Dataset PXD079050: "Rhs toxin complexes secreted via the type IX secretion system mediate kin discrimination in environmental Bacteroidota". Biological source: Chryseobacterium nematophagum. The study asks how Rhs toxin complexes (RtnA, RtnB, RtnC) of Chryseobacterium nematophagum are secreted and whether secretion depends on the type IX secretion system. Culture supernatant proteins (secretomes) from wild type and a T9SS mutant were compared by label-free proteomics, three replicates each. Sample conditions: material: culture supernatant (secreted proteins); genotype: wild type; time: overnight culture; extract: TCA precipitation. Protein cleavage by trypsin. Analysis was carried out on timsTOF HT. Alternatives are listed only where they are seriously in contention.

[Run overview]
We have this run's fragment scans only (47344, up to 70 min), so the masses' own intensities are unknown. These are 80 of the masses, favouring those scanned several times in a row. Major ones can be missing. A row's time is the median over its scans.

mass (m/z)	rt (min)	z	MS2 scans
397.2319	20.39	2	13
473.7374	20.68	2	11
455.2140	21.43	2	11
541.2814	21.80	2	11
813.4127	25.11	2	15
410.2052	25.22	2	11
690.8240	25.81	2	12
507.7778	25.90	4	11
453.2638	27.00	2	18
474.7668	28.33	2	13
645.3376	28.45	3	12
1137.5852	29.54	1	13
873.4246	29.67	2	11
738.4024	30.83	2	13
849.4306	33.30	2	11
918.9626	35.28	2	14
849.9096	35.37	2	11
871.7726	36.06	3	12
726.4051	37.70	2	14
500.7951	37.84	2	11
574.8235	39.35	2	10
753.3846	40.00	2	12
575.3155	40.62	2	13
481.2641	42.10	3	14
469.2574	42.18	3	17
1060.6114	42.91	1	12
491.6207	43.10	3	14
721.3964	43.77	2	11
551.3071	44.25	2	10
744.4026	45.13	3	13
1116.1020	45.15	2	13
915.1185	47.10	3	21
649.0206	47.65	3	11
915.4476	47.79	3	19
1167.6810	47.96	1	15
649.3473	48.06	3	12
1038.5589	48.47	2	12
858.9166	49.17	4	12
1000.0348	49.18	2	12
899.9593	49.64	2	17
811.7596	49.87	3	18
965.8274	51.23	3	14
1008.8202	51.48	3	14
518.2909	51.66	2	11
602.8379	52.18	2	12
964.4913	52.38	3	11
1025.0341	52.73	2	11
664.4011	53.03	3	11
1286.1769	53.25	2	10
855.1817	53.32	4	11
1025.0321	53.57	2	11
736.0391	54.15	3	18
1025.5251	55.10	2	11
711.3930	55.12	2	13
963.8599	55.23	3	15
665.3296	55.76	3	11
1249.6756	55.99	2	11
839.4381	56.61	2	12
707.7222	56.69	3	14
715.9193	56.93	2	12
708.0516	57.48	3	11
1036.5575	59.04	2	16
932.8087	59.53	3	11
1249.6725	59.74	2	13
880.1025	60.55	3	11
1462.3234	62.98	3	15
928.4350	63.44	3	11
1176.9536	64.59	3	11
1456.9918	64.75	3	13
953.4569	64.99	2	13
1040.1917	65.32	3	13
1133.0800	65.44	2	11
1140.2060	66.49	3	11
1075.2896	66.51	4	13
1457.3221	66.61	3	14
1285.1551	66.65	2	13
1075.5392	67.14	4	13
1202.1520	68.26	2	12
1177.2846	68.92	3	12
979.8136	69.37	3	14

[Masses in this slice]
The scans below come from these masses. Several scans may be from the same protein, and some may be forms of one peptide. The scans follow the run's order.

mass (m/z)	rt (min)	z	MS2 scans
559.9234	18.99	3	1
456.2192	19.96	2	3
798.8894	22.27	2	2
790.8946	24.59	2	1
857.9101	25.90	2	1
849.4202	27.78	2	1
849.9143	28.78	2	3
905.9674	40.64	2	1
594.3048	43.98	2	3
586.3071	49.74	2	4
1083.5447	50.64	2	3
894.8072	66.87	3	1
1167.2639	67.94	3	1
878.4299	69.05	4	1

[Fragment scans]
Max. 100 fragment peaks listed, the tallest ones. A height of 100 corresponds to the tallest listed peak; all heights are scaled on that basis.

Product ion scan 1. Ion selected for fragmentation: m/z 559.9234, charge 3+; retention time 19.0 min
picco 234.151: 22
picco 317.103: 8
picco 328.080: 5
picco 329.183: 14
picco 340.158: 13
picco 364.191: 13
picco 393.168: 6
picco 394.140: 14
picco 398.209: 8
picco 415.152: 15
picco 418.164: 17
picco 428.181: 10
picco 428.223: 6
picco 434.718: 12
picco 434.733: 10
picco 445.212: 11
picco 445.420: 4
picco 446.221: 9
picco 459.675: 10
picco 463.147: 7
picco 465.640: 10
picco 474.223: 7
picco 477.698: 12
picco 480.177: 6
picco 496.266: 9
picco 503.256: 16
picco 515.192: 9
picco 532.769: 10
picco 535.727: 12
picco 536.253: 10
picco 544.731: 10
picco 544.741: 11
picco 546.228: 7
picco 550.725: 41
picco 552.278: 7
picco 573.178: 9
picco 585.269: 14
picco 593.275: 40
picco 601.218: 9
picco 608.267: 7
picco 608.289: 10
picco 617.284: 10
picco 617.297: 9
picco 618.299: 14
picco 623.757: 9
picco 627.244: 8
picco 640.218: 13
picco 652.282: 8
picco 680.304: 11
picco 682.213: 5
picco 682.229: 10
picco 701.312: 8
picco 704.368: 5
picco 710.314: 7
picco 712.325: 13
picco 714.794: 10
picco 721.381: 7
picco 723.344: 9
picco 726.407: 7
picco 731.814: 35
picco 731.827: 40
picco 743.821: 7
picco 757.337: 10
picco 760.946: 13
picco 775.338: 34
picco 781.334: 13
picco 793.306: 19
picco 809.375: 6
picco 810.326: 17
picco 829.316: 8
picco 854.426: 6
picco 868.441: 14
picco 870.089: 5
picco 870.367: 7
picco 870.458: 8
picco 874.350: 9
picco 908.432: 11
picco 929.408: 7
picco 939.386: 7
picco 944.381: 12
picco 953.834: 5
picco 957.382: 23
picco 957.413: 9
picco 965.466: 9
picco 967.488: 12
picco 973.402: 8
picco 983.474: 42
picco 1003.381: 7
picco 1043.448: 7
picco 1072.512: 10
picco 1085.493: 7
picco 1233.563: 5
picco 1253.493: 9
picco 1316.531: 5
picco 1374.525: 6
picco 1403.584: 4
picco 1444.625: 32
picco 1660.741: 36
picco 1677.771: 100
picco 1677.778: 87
Peak assignments:
y5+ 593.275
y6+ 721.381
y7+ 868.441
y7++ 434.718
y8+ 983.474
y10+ 1233.563
y10++ 617.284
y13++ 731.814
y14++ 775.338
b5+ 445.212
b6+ 608.267
b8+ 810.326
b9+ 957.382
b10+ 1085.493
b13+ 1444.625
y4-H2O+ 474.223
y8-H2O+ 965.466
y10-H2O++ 608.289
b5-NH3+ 428.181
b8-NH3+ 793.306
b9-H2O+ 939.386
b11-NH3++ 585.269
b14-H2O++ 757.337
Match: KSGGDYSDFKTEESK (0.99)
Source protein: Uncharacterized protein (D1632_11715, A0A3M7L8K2)

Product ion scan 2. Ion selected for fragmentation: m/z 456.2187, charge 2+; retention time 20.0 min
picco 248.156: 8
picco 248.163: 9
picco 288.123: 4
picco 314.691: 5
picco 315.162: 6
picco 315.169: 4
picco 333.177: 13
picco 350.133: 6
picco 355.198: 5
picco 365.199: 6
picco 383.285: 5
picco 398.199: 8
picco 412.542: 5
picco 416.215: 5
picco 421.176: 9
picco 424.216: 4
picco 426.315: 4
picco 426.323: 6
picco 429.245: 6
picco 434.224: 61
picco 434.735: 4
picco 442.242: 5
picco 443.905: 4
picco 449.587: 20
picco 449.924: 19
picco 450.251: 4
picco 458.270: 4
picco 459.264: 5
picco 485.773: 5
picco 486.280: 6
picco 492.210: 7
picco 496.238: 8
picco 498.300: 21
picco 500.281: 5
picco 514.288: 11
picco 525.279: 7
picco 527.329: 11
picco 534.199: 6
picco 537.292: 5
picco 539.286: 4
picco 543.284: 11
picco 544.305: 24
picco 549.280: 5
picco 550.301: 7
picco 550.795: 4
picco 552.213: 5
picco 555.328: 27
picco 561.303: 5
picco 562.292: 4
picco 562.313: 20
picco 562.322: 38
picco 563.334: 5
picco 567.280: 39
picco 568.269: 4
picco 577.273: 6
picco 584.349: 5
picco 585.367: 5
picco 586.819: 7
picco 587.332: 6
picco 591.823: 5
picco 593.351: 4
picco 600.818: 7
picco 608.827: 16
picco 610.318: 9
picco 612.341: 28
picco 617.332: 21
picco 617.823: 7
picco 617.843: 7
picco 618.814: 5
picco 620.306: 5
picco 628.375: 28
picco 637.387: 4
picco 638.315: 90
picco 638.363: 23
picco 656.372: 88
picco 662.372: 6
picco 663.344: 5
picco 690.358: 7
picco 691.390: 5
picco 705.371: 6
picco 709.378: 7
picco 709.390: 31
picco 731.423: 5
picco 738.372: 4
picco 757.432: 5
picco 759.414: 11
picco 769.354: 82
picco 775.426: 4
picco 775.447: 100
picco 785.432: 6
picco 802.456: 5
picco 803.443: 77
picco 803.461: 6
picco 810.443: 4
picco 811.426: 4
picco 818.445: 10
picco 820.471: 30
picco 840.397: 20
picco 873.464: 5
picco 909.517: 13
Peak assignments:
y3+ 333.177
y4+ 496.238
y5+ 567.280
y6+ 638.315
y7+ 769.354
y8+ 840.397
y3-H2O+ 315.169
y6-H2O+ 620.306
Match: AAMAAYDAK (0.99)
Source protein: Uncharacterized protein (D1632_11715, A0A3M7L8K2)

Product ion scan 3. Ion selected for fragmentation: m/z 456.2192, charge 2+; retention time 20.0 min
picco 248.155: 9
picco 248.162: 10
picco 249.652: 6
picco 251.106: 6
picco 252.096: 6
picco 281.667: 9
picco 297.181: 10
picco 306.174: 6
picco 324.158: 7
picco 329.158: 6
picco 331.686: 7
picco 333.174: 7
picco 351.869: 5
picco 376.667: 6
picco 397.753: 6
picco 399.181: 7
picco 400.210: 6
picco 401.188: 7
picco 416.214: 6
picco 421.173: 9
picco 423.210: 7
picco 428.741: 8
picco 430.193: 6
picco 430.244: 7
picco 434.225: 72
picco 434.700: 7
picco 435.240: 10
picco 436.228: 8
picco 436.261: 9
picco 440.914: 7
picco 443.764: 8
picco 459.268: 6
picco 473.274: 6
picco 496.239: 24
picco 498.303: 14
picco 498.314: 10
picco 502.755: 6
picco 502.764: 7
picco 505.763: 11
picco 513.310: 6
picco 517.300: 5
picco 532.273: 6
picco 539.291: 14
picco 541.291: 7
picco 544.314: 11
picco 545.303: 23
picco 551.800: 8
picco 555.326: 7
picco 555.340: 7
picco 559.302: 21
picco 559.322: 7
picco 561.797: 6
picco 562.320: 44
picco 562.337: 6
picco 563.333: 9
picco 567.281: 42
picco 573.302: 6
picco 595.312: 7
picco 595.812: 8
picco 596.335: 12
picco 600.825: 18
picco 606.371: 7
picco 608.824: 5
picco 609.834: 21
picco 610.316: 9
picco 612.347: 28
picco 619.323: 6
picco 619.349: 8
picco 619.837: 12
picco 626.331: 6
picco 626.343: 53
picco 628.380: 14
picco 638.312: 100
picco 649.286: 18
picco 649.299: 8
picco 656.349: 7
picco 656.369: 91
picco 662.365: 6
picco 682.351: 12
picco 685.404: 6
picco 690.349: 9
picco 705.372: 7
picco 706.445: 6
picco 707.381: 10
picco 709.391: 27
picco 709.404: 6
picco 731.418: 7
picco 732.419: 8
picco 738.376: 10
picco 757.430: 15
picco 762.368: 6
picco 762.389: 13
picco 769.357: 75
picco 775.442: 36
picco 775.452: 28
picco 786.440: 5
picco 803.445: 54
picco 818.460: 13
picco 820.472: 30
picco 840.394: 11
Same precursor as scan 2 and at about the same time. The peaks in common include scan 2's y3+, y4+, y5+, y6+, y7+ and y8+.
Peak assignments:
y3+ 333.174
y4+ 496.239
y5+ 567.281
y6+ 638.312
y7+ 769.357
y8+ 840.394
y7-NH3++ 376.667
Match: AAMAAYDAK (0.99)
Source protein: Uncharacterized protein (D1632_11715, A0A3M7L8K2)

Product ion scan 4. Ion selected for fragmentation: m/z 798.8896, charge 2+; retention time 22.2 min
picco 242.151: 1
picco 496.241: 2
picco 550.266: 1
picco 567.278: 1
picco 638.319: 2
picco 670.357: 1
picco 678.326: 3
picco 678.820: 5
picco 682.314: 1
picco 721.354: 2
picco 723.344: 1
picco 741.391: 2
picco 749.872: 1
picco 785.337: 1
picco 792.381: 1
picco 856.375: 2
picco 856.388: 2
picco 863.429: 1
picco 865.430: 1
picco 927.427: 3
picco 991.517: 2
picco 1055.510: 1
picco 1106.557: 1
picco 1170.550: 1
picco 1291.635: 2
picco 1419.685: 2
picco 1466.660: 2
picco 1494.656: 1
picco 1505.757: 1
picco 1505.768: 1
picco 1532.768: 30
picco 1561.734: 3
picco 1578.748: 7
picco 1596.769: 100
Against scan 3, this peptide measures about 685.34 Da heavier. Recurring here: scan 3's y4+, y5+ and y6+.
Peak assignments:
y4+ 496.241
y5+ 567.278
y6+ 638.319
y8+ 856.388
y9+ 927.427
y10+ 1055.510
y11+ 1170.550
y13++ 678.326
b2+ 242.151
b6+ 670.357
b7+ 741.391
y7-CH4SO+ 721.354
y9-CH4SO+ 863.429
y10-CH4SO+ 991.517
y11-CH4SO+ 1106.557
y13-CH4SO+ 1291.635
y14-CH4SO+ 1419.685
y14-NH3+ 1466.660
prec+ 1596.769
Match: LQNAN(+0.98)KAAM(+15.99)AAYDAK (0.85); or another sequence or form (0.15)
Source protein: Uncharacterized protein (D1632_11715, A0A3M7L8K2)

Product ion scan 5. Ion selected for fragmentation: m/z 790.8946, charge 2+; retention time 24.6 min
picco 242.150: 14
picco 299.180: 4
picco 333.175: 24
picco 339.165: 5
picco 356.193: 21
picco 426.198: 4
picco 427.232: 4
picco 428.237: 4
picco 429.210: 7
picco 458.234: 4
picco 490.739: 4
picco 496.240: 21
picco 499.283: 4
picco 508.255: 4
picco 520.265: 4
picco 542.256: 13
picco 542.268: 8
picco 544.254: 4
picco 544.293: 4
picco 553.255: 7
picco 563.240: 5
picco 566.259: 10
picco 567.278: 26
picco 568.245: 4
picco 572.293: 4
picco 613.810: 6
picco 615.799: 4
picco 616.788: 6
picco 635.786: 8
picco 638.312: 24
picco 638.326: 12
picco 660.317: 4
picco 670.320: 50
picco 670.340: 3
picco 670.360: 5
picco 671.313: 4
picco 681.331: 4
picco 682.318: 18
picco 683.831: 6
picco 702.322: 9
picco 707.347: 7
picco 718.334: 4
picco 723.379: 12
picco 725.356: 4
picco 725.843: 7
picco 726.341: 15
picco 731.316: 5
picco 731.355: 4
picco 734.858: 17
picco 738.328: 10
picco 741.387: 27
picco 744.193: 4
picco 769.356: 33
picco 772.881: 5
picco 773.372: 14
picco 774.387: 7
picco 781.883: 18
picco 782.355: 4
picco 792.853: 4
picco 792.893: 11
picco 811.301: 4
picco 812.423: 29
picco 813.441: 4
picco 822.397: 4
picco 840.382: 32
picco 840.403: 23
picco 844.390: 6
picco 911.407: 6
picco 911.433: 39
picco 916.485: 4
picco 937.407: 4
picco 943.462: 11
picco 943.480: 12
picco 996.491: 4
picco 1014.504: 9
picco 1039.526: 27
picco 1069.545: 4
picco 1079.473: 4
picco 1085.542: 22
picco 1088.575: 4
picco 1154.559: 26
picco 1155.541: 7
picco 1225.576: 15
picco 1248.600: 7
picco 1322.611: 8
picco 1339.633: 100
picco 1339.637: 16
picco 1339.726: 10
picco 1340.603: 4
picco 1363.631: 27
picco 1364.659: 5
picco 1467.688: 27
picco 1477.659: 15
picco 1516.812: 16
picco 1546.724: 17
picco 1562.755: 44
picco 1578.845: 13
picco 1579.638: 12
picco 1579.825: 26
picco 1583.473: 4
Against scan 4, the neutral mass is about 15.99 Da lighter. The peaks in common include scan 4's b2+, b6+, b7+, y4+, y5+ and y6+. Shifted by that mass, divided by the ion's charge: that scan's y8+ to 840.382, y9+ to 911.433, y10+ to 1039.526, y11+ to 1154.559, y13++ to 670.320.
Peak assignments:
y3+ 333.175
y4+ 496.240
y5+ 567.278
y6+ 638.312
y7+ 769.356
y8+ 840.382
y9+ 911.433
y10+ 1039.526
y10++ 520.265
y11+ 1154.559
y12+ 1225.576
y13+ 1339.633
y13++ 670.320
y14+ 1467.688
b2+ 242.150
b3+ 356.193
b4+ 427.232
b5+ 542.256
b6+ 670.360
b7+ 741.387
b8+ 812.423
b9+ 943.462
b10+ 1014.504
b11+ 1085.542
b12+ 1248.600
b13+ 1363.631
b13++ 682.318
y13-NH3+ 1322.611
y14-NH3++ 725.843
b3-NH3+ 339.165
b7-H2O+ 723.379
b10-H2O+ 996.491
b12-H2O++ 615.799
prec-H2O++ 781.883
internal-NAN(+0.98)K 429.210
Match: LQNAN(+0.98)KAAMAAYDAK (0.99)
Source protein: Uncharacterized protein (D1632_11715, A0A3M7L8K2)

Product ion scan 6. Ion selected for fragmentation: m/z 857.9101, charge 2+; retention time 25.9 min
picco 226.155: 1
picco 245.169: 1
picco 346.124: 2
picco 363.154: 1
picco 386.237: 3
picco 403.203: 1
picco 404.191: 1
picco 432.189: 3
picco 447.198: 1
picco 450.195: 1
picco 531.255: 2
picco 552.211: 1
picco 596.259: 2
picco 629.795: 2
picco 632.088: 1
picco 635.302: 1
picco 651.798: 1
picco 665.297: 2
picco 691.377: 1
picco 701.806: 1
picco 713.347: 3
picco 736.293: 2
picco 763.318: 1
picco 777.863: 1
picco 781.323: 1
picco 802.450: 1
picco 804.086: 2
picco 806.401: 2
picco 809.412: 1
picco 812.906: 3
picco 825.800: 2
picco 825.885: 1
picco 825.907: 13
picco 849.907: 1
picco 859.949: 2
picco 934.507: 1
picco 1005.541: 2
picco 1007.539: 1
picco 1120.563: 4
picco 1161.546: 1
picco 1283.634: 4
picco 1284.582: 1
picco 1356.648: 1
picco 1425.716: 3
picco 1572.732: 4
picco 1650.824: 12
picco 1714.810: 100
Peak assignments:
y4+ 386.237
y7+ 691.377
y8+ 806.401
y9+ 934.507
y10+ 1005.541
y11+ 1120.563
y12+ 1283.634
y14+ 1425.716
y14++ 713.347
y15+ 1572.732
b5+ 432.189
b8+ 781.323
b13++ 665.297
y2-H2O+ 226.155
y15-H2O++ 777.863
b6-CH4SO+ 531.255
b8-H2O+ 763.318
prec-CH4SO++ 825.907
prec+ 1714.810
Match: AAM(+15.99)AAYDAKN(+0.98)YAAAAPK (0.98)
Source protein: Uncharacterized protein (D1632_11715, A0A3M7L8K2)

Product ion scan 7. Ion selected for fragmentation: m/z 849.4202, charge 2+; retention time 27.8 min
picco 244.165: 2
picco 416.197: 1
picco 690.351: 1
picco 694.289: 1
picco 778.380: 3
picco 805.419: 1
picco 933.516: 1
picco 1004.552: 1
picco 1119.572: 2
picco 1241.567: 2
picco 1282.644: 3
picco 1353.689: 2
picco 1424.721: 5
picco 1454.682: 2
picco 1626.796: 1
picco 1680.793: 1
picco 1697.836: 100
Relative to scan 3, this peptide measures about 786.40 Da heavier. Moved by the same mass: that scan's y3+ to 1119.572 (y11+ here), y4+ to 1282.644 (y12+ here), y5+ to 1353.689 (y13+ here), y6+ to 1424.721 (y14+ here), y8+ to 1626.796 (y16+ here).
Peak assignments:
y2+ 244.165
y8+ 805.419
y9+ 933.516
y10+ 1004.552
y11+ 1119.572
y12+ 1282.644
y13+ 1353.689
y14+ 1424.721
y15++ 778.380
y16+ 1626.796
b5+ 416.197
b7+ 694.289
b12+ 1241.567
b15+ 1454.682
prec+ 1697.836
Match: AAMAAYDAKNYAAAAPK (0.99)
Source protein: Uncharacterized protein (D1632_11715, A0A3M7L8K2)

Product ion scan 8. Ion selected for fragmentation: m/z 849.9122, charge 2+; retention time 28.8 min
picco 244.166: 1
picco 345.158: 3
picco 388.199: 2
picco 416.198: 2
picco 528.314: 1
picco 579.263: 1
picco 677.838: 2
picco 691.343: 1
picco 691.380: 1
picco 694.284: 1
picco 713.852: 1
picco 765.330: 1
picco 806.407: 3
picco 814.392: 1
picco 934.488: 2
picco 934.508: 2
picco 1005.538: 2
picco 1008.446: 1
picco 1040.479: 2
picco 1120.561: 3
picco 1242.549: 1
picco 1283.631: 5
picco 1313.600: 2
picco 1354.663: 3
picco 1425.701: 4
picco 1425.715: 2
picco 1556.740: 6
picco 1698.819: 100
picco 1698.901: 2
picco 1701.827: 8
Relative to scan 7, the neutral mass is about 0.98 Da heavier. The peaks in common include that scan's b5+, b7+ and y2+. Shifted by that mass: that scan's b12+ to 1242.549, y8+ to 806.407, y9+ to 934.508, y10+ to 1005.538, y11+ to 1120.561.
Peak assignments:
y2+ 244.166
y6+ 528.314
y7+ 691.380
y8+ 806.407
y9+ 934.508
y10+ 1005.538
y11+ 1120.561
y12+ 1283.631
y13+ 1354.663
y13++ 677.838
y14+ 1425.701
y15+ 1556.740
y16++ 814.392
b4+ 345.158
b5+ 416.198
b6+ 579.263
b7+ 694.284
b8+ 765.330
b10+ 1008.446
b12+ 1242.549
b13+ 1313.600
a5+ 388.199
prec+ 1698.819
Match: AAMAAYDAKN(+0.98)YAAAAPK (0.99)
Source protein: Uncharacterized protein (D1632_11715, A0A3M7L8K2)

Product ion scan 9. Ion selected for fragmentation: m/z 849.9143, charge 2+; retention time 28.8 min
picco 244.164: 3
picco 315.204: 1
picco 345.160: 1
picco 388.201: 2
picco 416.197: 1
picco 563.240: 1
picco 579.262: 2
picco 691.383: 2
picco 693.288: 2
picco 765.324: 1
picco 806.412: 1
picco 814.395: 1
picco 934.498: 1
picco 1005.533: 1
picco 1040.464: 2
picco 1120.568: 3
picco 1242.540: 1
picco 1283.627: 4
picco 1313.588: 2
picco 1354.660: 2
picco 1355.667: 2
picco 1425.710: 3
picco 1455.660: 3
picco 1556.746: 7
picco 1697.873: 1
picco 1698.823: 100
Same precursor as scan 8 and at about the same time. Shared peaks include that scan's y9+, y10+, y11+, y12+, y13+, y14+, y15+ and y16++.
Peak assignments:
y2+ 244.164
y3+ 315.204
y7+ 691.383
y8+ 806.412
y9+ 934.498
y10+ 1005.533
y11+ 1120.568
y12+ 1283.627
y13+ 1354.660
y14+ 1425.710
y15+ 1556.746
y16++ 814.395
b4+ 345.160
b5+ 416.197
b6+ 579.262
b8+ 765.324
b12+ 1242.540
b13+ 1313.588
b15+ 1455.660
a5+ 388.201
prec+ 1698.823
y13+ 13C 1355.667
Match: AAMAAYDAKN(+0.98)YAAAAPK (0.99)
Source protein: Uncharacterized protein (D1632_11715, A0A3M7L8K2)

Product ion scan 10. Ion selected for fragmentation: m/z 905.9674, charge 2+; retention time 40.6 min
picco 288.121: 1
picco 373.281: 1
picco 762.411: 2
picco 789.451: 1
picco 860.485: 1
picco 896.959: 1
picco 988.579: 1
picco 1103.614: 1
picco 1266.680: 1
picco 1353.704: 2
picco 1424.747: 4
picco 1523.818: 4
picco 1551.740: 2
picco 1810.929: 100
Peak assignments:
y3+ 373.281
y6+ 789.451
y7+ 860.485
y8+ 988.579
y9+ 1103.614
y10+ 1266.680
y11+ 1353.704
y12+ 1424.747
y13+ 1523.818
y13++ 762.411
b3+ 288.121
b14+ 1551.740
prec-H2O++ 896.959
prec+ 1810.929
Match: TGQ(+0.98)VASYDKATWELLK (0.95)
Source protein: Uncharacterized protein (D1632_11715, A0A3M7L8K2)

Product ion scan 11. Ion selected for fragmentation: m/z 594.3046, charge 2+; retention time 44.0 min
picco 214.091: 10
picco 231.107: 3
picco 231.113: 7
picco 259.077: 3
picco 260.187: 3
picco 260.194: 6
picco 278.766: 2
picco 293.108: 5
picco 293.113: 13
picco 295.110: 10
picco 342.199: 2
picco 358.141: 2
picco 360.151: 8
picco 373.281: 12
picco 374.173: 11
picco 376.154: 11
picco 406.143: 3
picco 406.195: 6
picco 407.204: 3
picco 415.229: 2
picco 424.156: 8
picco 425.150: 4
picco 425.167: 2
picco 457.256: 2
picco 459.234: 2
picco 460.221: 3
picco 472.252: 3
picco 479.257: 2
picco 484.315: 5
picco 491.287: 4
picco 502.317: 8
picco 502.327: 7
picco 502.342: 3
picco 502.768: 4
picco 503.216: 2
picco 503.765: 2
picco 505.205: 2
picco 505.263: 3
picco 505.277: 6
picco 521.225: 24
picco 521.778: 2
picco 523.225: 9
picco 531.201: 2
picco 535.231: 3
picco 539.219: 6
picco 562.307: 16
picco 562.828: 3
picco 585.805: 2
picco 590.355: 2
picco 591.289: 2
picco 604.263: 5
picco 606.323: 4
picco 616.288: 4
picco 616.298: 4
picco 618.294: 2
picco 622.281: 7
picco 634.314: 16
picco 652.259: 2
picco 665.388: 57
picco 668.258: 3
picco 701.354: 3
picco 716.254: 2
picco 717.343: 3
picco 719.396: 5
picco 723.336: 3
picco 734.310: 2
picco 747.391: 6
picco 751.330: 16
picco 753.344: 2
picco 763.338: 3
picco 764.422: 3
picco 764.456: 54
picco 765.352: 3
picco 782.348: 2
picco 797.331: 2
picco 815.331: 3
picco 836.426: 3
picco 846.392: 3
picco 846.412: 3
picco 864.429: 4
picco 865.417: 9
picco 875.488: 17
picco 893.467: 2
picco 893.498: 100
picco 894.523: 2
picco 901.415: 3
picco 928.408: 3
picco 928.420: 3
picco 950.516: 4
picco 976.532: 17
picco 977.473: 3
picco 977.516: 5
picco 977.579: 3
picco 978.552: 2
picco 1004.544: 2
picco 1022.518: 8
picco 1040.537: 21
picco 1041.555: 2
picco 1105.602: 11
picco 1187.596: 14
Peak assignments:
y2+ 260.194
y3+ 373.281
y4+ 502.327
y5+ 665.388
y6+ 764.456
y7+ 893.498
y8+ 1040.537
b2+ 295.110
b3+ 424.156
b4+ 523.225
b6+ 815.331
b7+ 928.408
y4-H2O+ 484.315
y7-H2O+ 875.488
y8-CH4SO+ 976.532
y8-H2O+ 1022.518
b2-CH4SO+ 231.113
b3-H2O+ 406.143
b4-H2O+ 505.205
b6-CH4SO+ 751.330
b6-H2O+ 797.331
prec-CH4SO++ 562.307
prec+ 1187.596
internal-YE 293.113
internal-M(+15.99)EV-H2O 358.141
internal-M(+15.99)EV 376.154
internal-YEL 406.195
internal-VYEL 505.263
internal-EVYE 521.225
internal-M(+15.99)EVY 539.219
Match: FM(+15.99)EVYELLK (0.99)
Source protein: Uncharacterized protein (D1632_11715, A0A3M7L8K2)

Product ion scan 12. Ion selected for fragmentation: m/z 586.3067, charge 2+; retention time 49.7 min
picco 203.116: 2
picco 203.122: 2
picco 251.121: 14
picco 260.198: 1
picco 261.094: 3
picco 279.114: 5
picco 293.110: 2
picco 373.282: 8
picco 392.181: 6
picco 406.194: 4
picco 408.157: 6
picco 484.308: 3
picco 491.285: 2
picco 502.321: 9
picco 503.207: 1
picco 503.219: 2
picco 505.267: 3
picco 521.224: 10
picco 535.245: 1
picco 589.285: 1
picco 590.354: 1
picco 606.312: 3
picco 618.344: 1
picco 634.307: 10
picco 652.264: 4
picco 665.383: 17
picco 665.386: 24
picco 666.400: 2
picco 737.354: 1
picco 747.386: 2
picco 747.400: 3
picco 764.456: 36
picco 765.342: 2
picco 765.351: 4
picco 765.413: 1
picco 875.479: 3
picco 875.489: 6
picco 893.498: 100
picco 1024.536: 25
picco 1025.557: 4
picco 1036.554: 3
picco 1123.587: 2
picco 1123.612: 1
Relative to scan 11, the neutral mass is about 16.00 Da lighter. Recurring here: that scan's y2+, y3+, y4+, y5+, y6+ and y7+. Moved by the same mass: scan 11's b2+ to 279.114, b3+ to 408.157, y8+ to 1024.536.
Peak assignments:
y2+ 260.198
y3+ 373.282
y4+ 502.321
y5+ 665.386
y6+ 764.456
y7+ 893.498
y8+ 1024.536
b2+ 279.114
b3+ 408.157
y4-H2O+ 484.308
y7-H2O+ 875.489
a2+ 251.121
internal-YE 293.110
internal-EVY 392.181
internal-YEL 406.194
internal-VYEL 505.267
internal-EVYE 521.224
Match: FMEVYELLK (0.99)
Source protein: Uncharacterized protein (D1632_11715, A0A3M7L8K2)

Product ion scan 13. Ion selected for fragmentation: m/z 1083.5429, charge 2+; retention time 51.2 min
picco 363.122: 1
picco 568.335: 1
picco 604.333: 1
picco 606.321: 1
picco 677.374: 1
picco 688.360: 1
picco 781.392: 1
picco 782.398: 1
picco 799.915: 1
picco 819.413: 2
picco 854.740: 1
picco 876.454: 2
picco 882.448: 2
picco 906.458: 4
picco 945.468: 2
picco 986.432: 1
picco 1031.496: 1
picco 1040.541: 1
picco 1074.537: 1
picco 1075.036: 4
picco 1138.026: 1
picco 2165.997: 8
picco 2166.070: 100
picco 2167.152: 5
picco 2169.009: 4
Peak assignments:
y7+ 782.398
b5+ 606.321
b7+ 819.413
b8+ 906.458
b9-H2O+ 945.468
prec-NH3++ 1074.537
prec-NH3++ 13C 1075.036
Match: IYTDLVNSGYTGVQATYTAK as its M+1 isotope (0.35); or IYTDLVNSGYTGVQ(+0.98)ATYTAK (0.20); or another sequence or form (0.45)
Source protein: Uncharacterized protein (D1632_11715, A0A3M7L8K2), if the peptide is right

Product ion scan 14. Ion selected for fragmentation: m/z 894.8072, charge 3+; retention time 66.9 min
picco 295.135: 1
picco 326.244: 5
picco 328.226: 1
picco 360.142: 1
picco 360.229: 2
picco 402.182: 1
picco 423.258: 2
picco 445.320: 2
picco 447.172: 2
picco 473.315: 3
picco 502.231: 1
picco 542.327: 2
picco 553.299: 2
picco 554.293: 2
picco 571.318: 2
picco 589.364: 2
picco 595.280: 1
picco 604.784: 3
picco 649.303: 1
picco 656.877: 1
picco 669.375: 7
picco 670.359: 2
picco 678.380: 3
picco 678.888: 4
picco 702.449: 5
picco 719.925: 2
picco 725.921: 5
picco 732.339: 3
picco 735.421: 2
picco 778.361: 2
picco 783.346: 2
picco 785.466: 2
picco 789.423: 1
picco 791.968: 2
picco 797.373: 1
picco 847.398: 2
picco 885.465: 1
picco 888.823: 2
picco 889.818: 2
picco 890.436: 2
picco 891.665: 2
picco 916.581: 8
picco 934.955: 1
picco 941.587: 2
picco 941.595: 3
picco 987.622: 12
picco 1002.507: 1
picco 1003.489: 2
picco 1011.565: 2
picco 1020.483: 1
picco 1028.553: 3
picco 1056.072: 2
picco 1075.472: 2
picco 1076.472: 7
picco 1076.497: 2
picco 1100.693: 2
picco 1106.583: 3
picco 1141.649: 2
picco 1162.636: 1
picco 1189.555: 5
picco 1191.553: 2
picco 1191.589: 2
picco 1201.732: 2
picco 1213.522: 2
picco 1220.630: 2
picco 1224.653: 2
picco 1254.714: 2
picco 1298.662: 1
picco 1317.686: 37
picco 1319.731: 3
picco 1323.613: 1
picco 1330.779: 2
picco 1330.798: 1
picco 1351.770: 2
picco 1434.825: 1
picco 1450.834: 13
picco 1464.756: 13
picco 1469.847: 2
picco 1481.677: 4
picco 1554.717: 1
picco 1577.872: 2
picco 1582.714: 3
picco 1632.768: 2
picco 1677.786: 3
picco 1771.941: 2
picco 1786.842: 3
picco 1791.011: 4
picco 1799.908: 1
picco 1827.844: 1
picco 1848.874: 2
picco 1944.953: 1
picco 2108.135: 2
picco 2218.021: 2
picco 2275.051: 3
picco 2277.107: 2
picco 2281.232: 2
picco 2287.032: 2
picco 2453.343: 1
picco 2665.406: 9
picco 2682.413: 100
Peak assignments:
y5+ 589.364
y6+ 702.449
y8+ 916.581
y9+ 987.622
y10+ 1100.693
y11+ 1201.732
y12+ 1330.798
y19+ 2108.135
b3+ 360.142
b4+ 447.172
b10+ 1076.472
b11+ 1189.555
b11++ 595.280
b13+ 1481.677
b14+ 1582.714
b13-H2O++ 732.339
b14-NH3++ 783.346
b15-H2O+ 1677.786
a14+ 1554.717
prec+ 2682.413
Match: TEESKSVEADLYETLATLLLNSKK (0.99)
Source protein: Uncharacterized protein (D1632_11715, A0A3M7L8K2)
Another precursor seems to contribute: IVLFPNPVENMLYIK (2+, m/z 895.50): b3+ 326.244, y3+ 423.258, b4+ 473.315, y9+ 1106.583, y10+ 1220.630, y11+ 1317.686, y12+ 1464.756

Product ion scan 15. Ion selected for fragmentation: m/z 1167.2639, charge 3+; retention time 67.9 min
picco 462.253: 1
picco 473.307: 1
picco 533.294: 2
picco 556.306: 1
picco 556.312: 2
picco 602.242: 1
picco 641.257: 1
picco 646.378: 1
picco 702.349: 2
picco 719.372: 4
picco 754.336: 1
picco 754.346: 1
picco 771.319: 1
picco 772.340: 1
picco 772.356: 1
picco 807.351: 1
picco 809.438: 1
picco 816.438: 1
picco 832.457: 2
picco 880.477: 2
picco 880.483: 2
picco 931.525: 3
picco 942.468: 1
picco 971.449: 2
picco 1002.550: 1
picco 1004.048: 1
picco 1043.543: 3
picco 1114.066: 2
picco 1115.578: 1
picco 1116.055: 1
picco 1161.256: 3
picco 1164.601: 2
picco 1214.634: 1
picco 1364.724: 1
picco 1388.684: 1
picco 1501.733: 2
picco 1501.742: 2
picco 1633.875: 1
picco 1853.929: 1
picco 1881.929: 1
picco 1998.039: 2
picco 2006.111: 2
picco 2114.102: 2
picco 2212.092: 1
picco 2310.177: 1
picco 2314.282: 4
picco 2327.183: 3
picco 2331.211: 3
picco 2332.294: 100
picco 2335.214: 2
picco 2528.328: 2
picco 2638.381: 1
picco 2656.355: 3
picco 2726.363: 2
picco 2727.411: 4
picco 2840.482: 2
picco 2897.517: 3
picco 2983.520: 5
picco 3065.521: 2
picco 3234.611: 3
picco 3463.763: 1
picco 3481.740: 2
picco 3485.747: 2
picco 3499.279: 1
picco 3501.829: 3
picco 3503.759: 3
Peak assignments: none made
Match: not identified
Seems to contain ions of: TYSYSGLAQTVVDGKNTLVLDTEYAYIALSDK (3+, m/z 1166.93): y4+ 462.253, y5+ 533.294, b5+ 602.242, y6+ 646.378, b7+ 772.356, y7+ 809.438, y8+ 880.477, b9+ 971.449, y9+ 1043.543, y13+ 1501.742, y19+ 2114.102, b22+ 2327.183, y23+ 2528.328, y24+ 2656.355, y25+ 2727.411, y26+ 2840.482, y27+ 2897.517

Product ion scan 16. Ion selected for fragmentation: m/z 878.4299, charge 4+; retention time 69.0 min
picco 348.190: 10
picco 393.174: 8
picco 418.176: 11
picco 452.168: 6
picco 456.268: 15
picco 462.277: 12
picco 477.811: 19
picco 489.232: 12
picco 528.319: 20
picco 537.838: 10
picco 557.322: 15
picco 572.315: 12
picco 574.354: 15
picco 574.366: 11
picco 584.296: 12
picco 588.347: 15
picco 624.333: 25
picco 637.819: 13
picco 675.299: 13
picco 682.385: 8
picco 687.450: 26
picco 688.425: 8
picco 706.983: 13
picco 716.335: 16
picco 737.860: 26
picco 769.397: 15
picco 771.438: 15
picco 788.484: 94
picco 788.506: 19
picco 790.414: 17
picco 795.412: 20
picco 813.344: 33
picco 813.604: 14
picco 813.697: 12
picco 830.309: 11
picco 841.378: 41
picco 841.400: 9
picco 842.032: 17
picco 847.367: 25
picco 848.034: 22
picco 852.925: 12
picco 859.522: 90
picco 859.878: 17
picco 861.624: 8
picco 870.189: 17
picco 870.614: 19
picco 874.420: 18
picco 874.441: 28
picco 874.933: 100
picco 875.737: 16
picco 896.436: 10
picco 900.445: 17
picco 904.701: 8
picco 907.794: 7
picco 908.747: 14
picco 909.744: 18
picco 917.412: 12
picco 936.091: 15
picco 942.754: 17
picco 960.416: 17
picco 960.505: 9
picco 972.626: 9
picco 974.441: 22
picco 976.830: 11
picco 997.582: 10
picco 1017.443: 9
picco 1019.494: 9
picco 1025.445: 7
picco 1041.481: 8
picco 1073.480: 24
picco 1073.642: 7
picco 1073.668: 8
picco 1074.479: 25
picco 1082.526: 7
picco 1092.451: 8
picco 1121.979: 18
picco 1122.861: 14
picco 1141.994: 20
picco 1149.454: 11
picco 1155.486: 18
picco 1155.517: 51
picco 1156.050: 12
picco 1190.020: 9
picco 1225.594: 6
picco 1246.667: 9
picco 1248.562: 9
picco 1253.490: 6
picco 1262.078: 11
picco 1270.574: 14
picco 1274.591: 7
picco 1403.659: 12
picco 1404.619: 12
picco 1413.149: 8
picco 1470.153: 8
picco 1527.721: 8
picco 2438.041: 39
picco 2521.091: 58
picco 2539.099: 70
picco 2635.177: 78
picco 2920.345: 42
Peak assignments:
y3+ 348.190
y5+ 574.354
y6+ 687.450
y7+ 788.484
y8+ 859.522
y9+ 972.626
y10+ 1073.668
b20++ 1073.480
b22+ 2438.041
b22+++ 813.344
b23+ 2539.099
y5-NH3+ 557.322
y9-H2O++ 477.811
y10-H2O++ 528.319
b23-H2O+ 2521.091
b24-NH3+ 2635.177
b26-H2O++ 1403.659
b27-NH3+ 2920.345
Match: SGGDYSDFKTEESKSVEADLYETLATLLLNSK (0.90)
Source protein: Uncharacterized protein (D1632_11715, A0A3M7L8K2)

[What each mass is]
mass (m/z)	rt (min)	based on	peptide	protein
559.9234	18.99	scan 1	KSGGDYSDFKTEESK	Uncharacterized protein (A0A3M7L8K2)
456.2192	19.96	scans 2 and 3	AAMAAYDAK	Uncharacterized protein (A0A3M7L8K2)
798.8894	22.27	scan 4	LQNAN(+0.98)KAAM(+15.99)AAYDAK	Uncharacterized protein (A0A3M7L8K2)
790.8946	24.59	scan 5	LQNAN(+0.98)KAAMAAYDAK	Uncharacterized protein (A0A3M7L8K2)
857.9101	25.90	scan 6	AAM(+15.99)AAYDAKN(+0.98)YAAAAPK	Uncharacterized protein (A0A3M7L8K2)
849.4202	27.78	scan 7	AAMAAYDAKNYAAAAPK	Uncharacterized protein (A0A3M7L8K2)
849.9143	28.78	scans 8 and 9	AAMAAYDAKN(+0.98)YAAAAPK	Uncharacterized protein (A0A3M7L8K2)
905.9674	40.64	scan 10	TGQ(+0.98)VASYDKATWELLK	Uncharacterized protein (A0A3M7L8K2)
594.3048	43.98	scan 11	FM(+15.99)EVYELLK	Uncharacterized protein (A0A3M7L8K2)
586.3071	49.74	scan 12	FMEVYELLK	Uncharacterized protein (A0A3M7L8K2)
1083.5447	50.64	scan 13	IYTDLVNSGYTGVQATYTAK as its M+1 isotope (only a guess)	Uncharacterized protein (A0A3M7L8K2), if the peptide is right
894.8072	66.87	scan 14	TEESKSVEADLYETLATLLLNSKK	Uncharacterized protein (A0A3M7L8K2)
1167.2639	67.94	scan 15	unlabelled	-
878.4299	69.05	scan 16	SGGDYSDFKTEESKSVEADLYETLATLLLNSK	Uncharacterized protein (A0A3M7L8K2)

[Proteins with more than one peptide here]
- Scans 1, 2, 3, 4, 5, 6, 7, 8, 9, 10, 11, 12, 14 and 16: 8 peptides of Uncharacterized protein (D1632_11715, A0A3M7L8K2). These scans cover residues 27-58 and 110-159 of its 343 residues. Scan 13 may belong here too.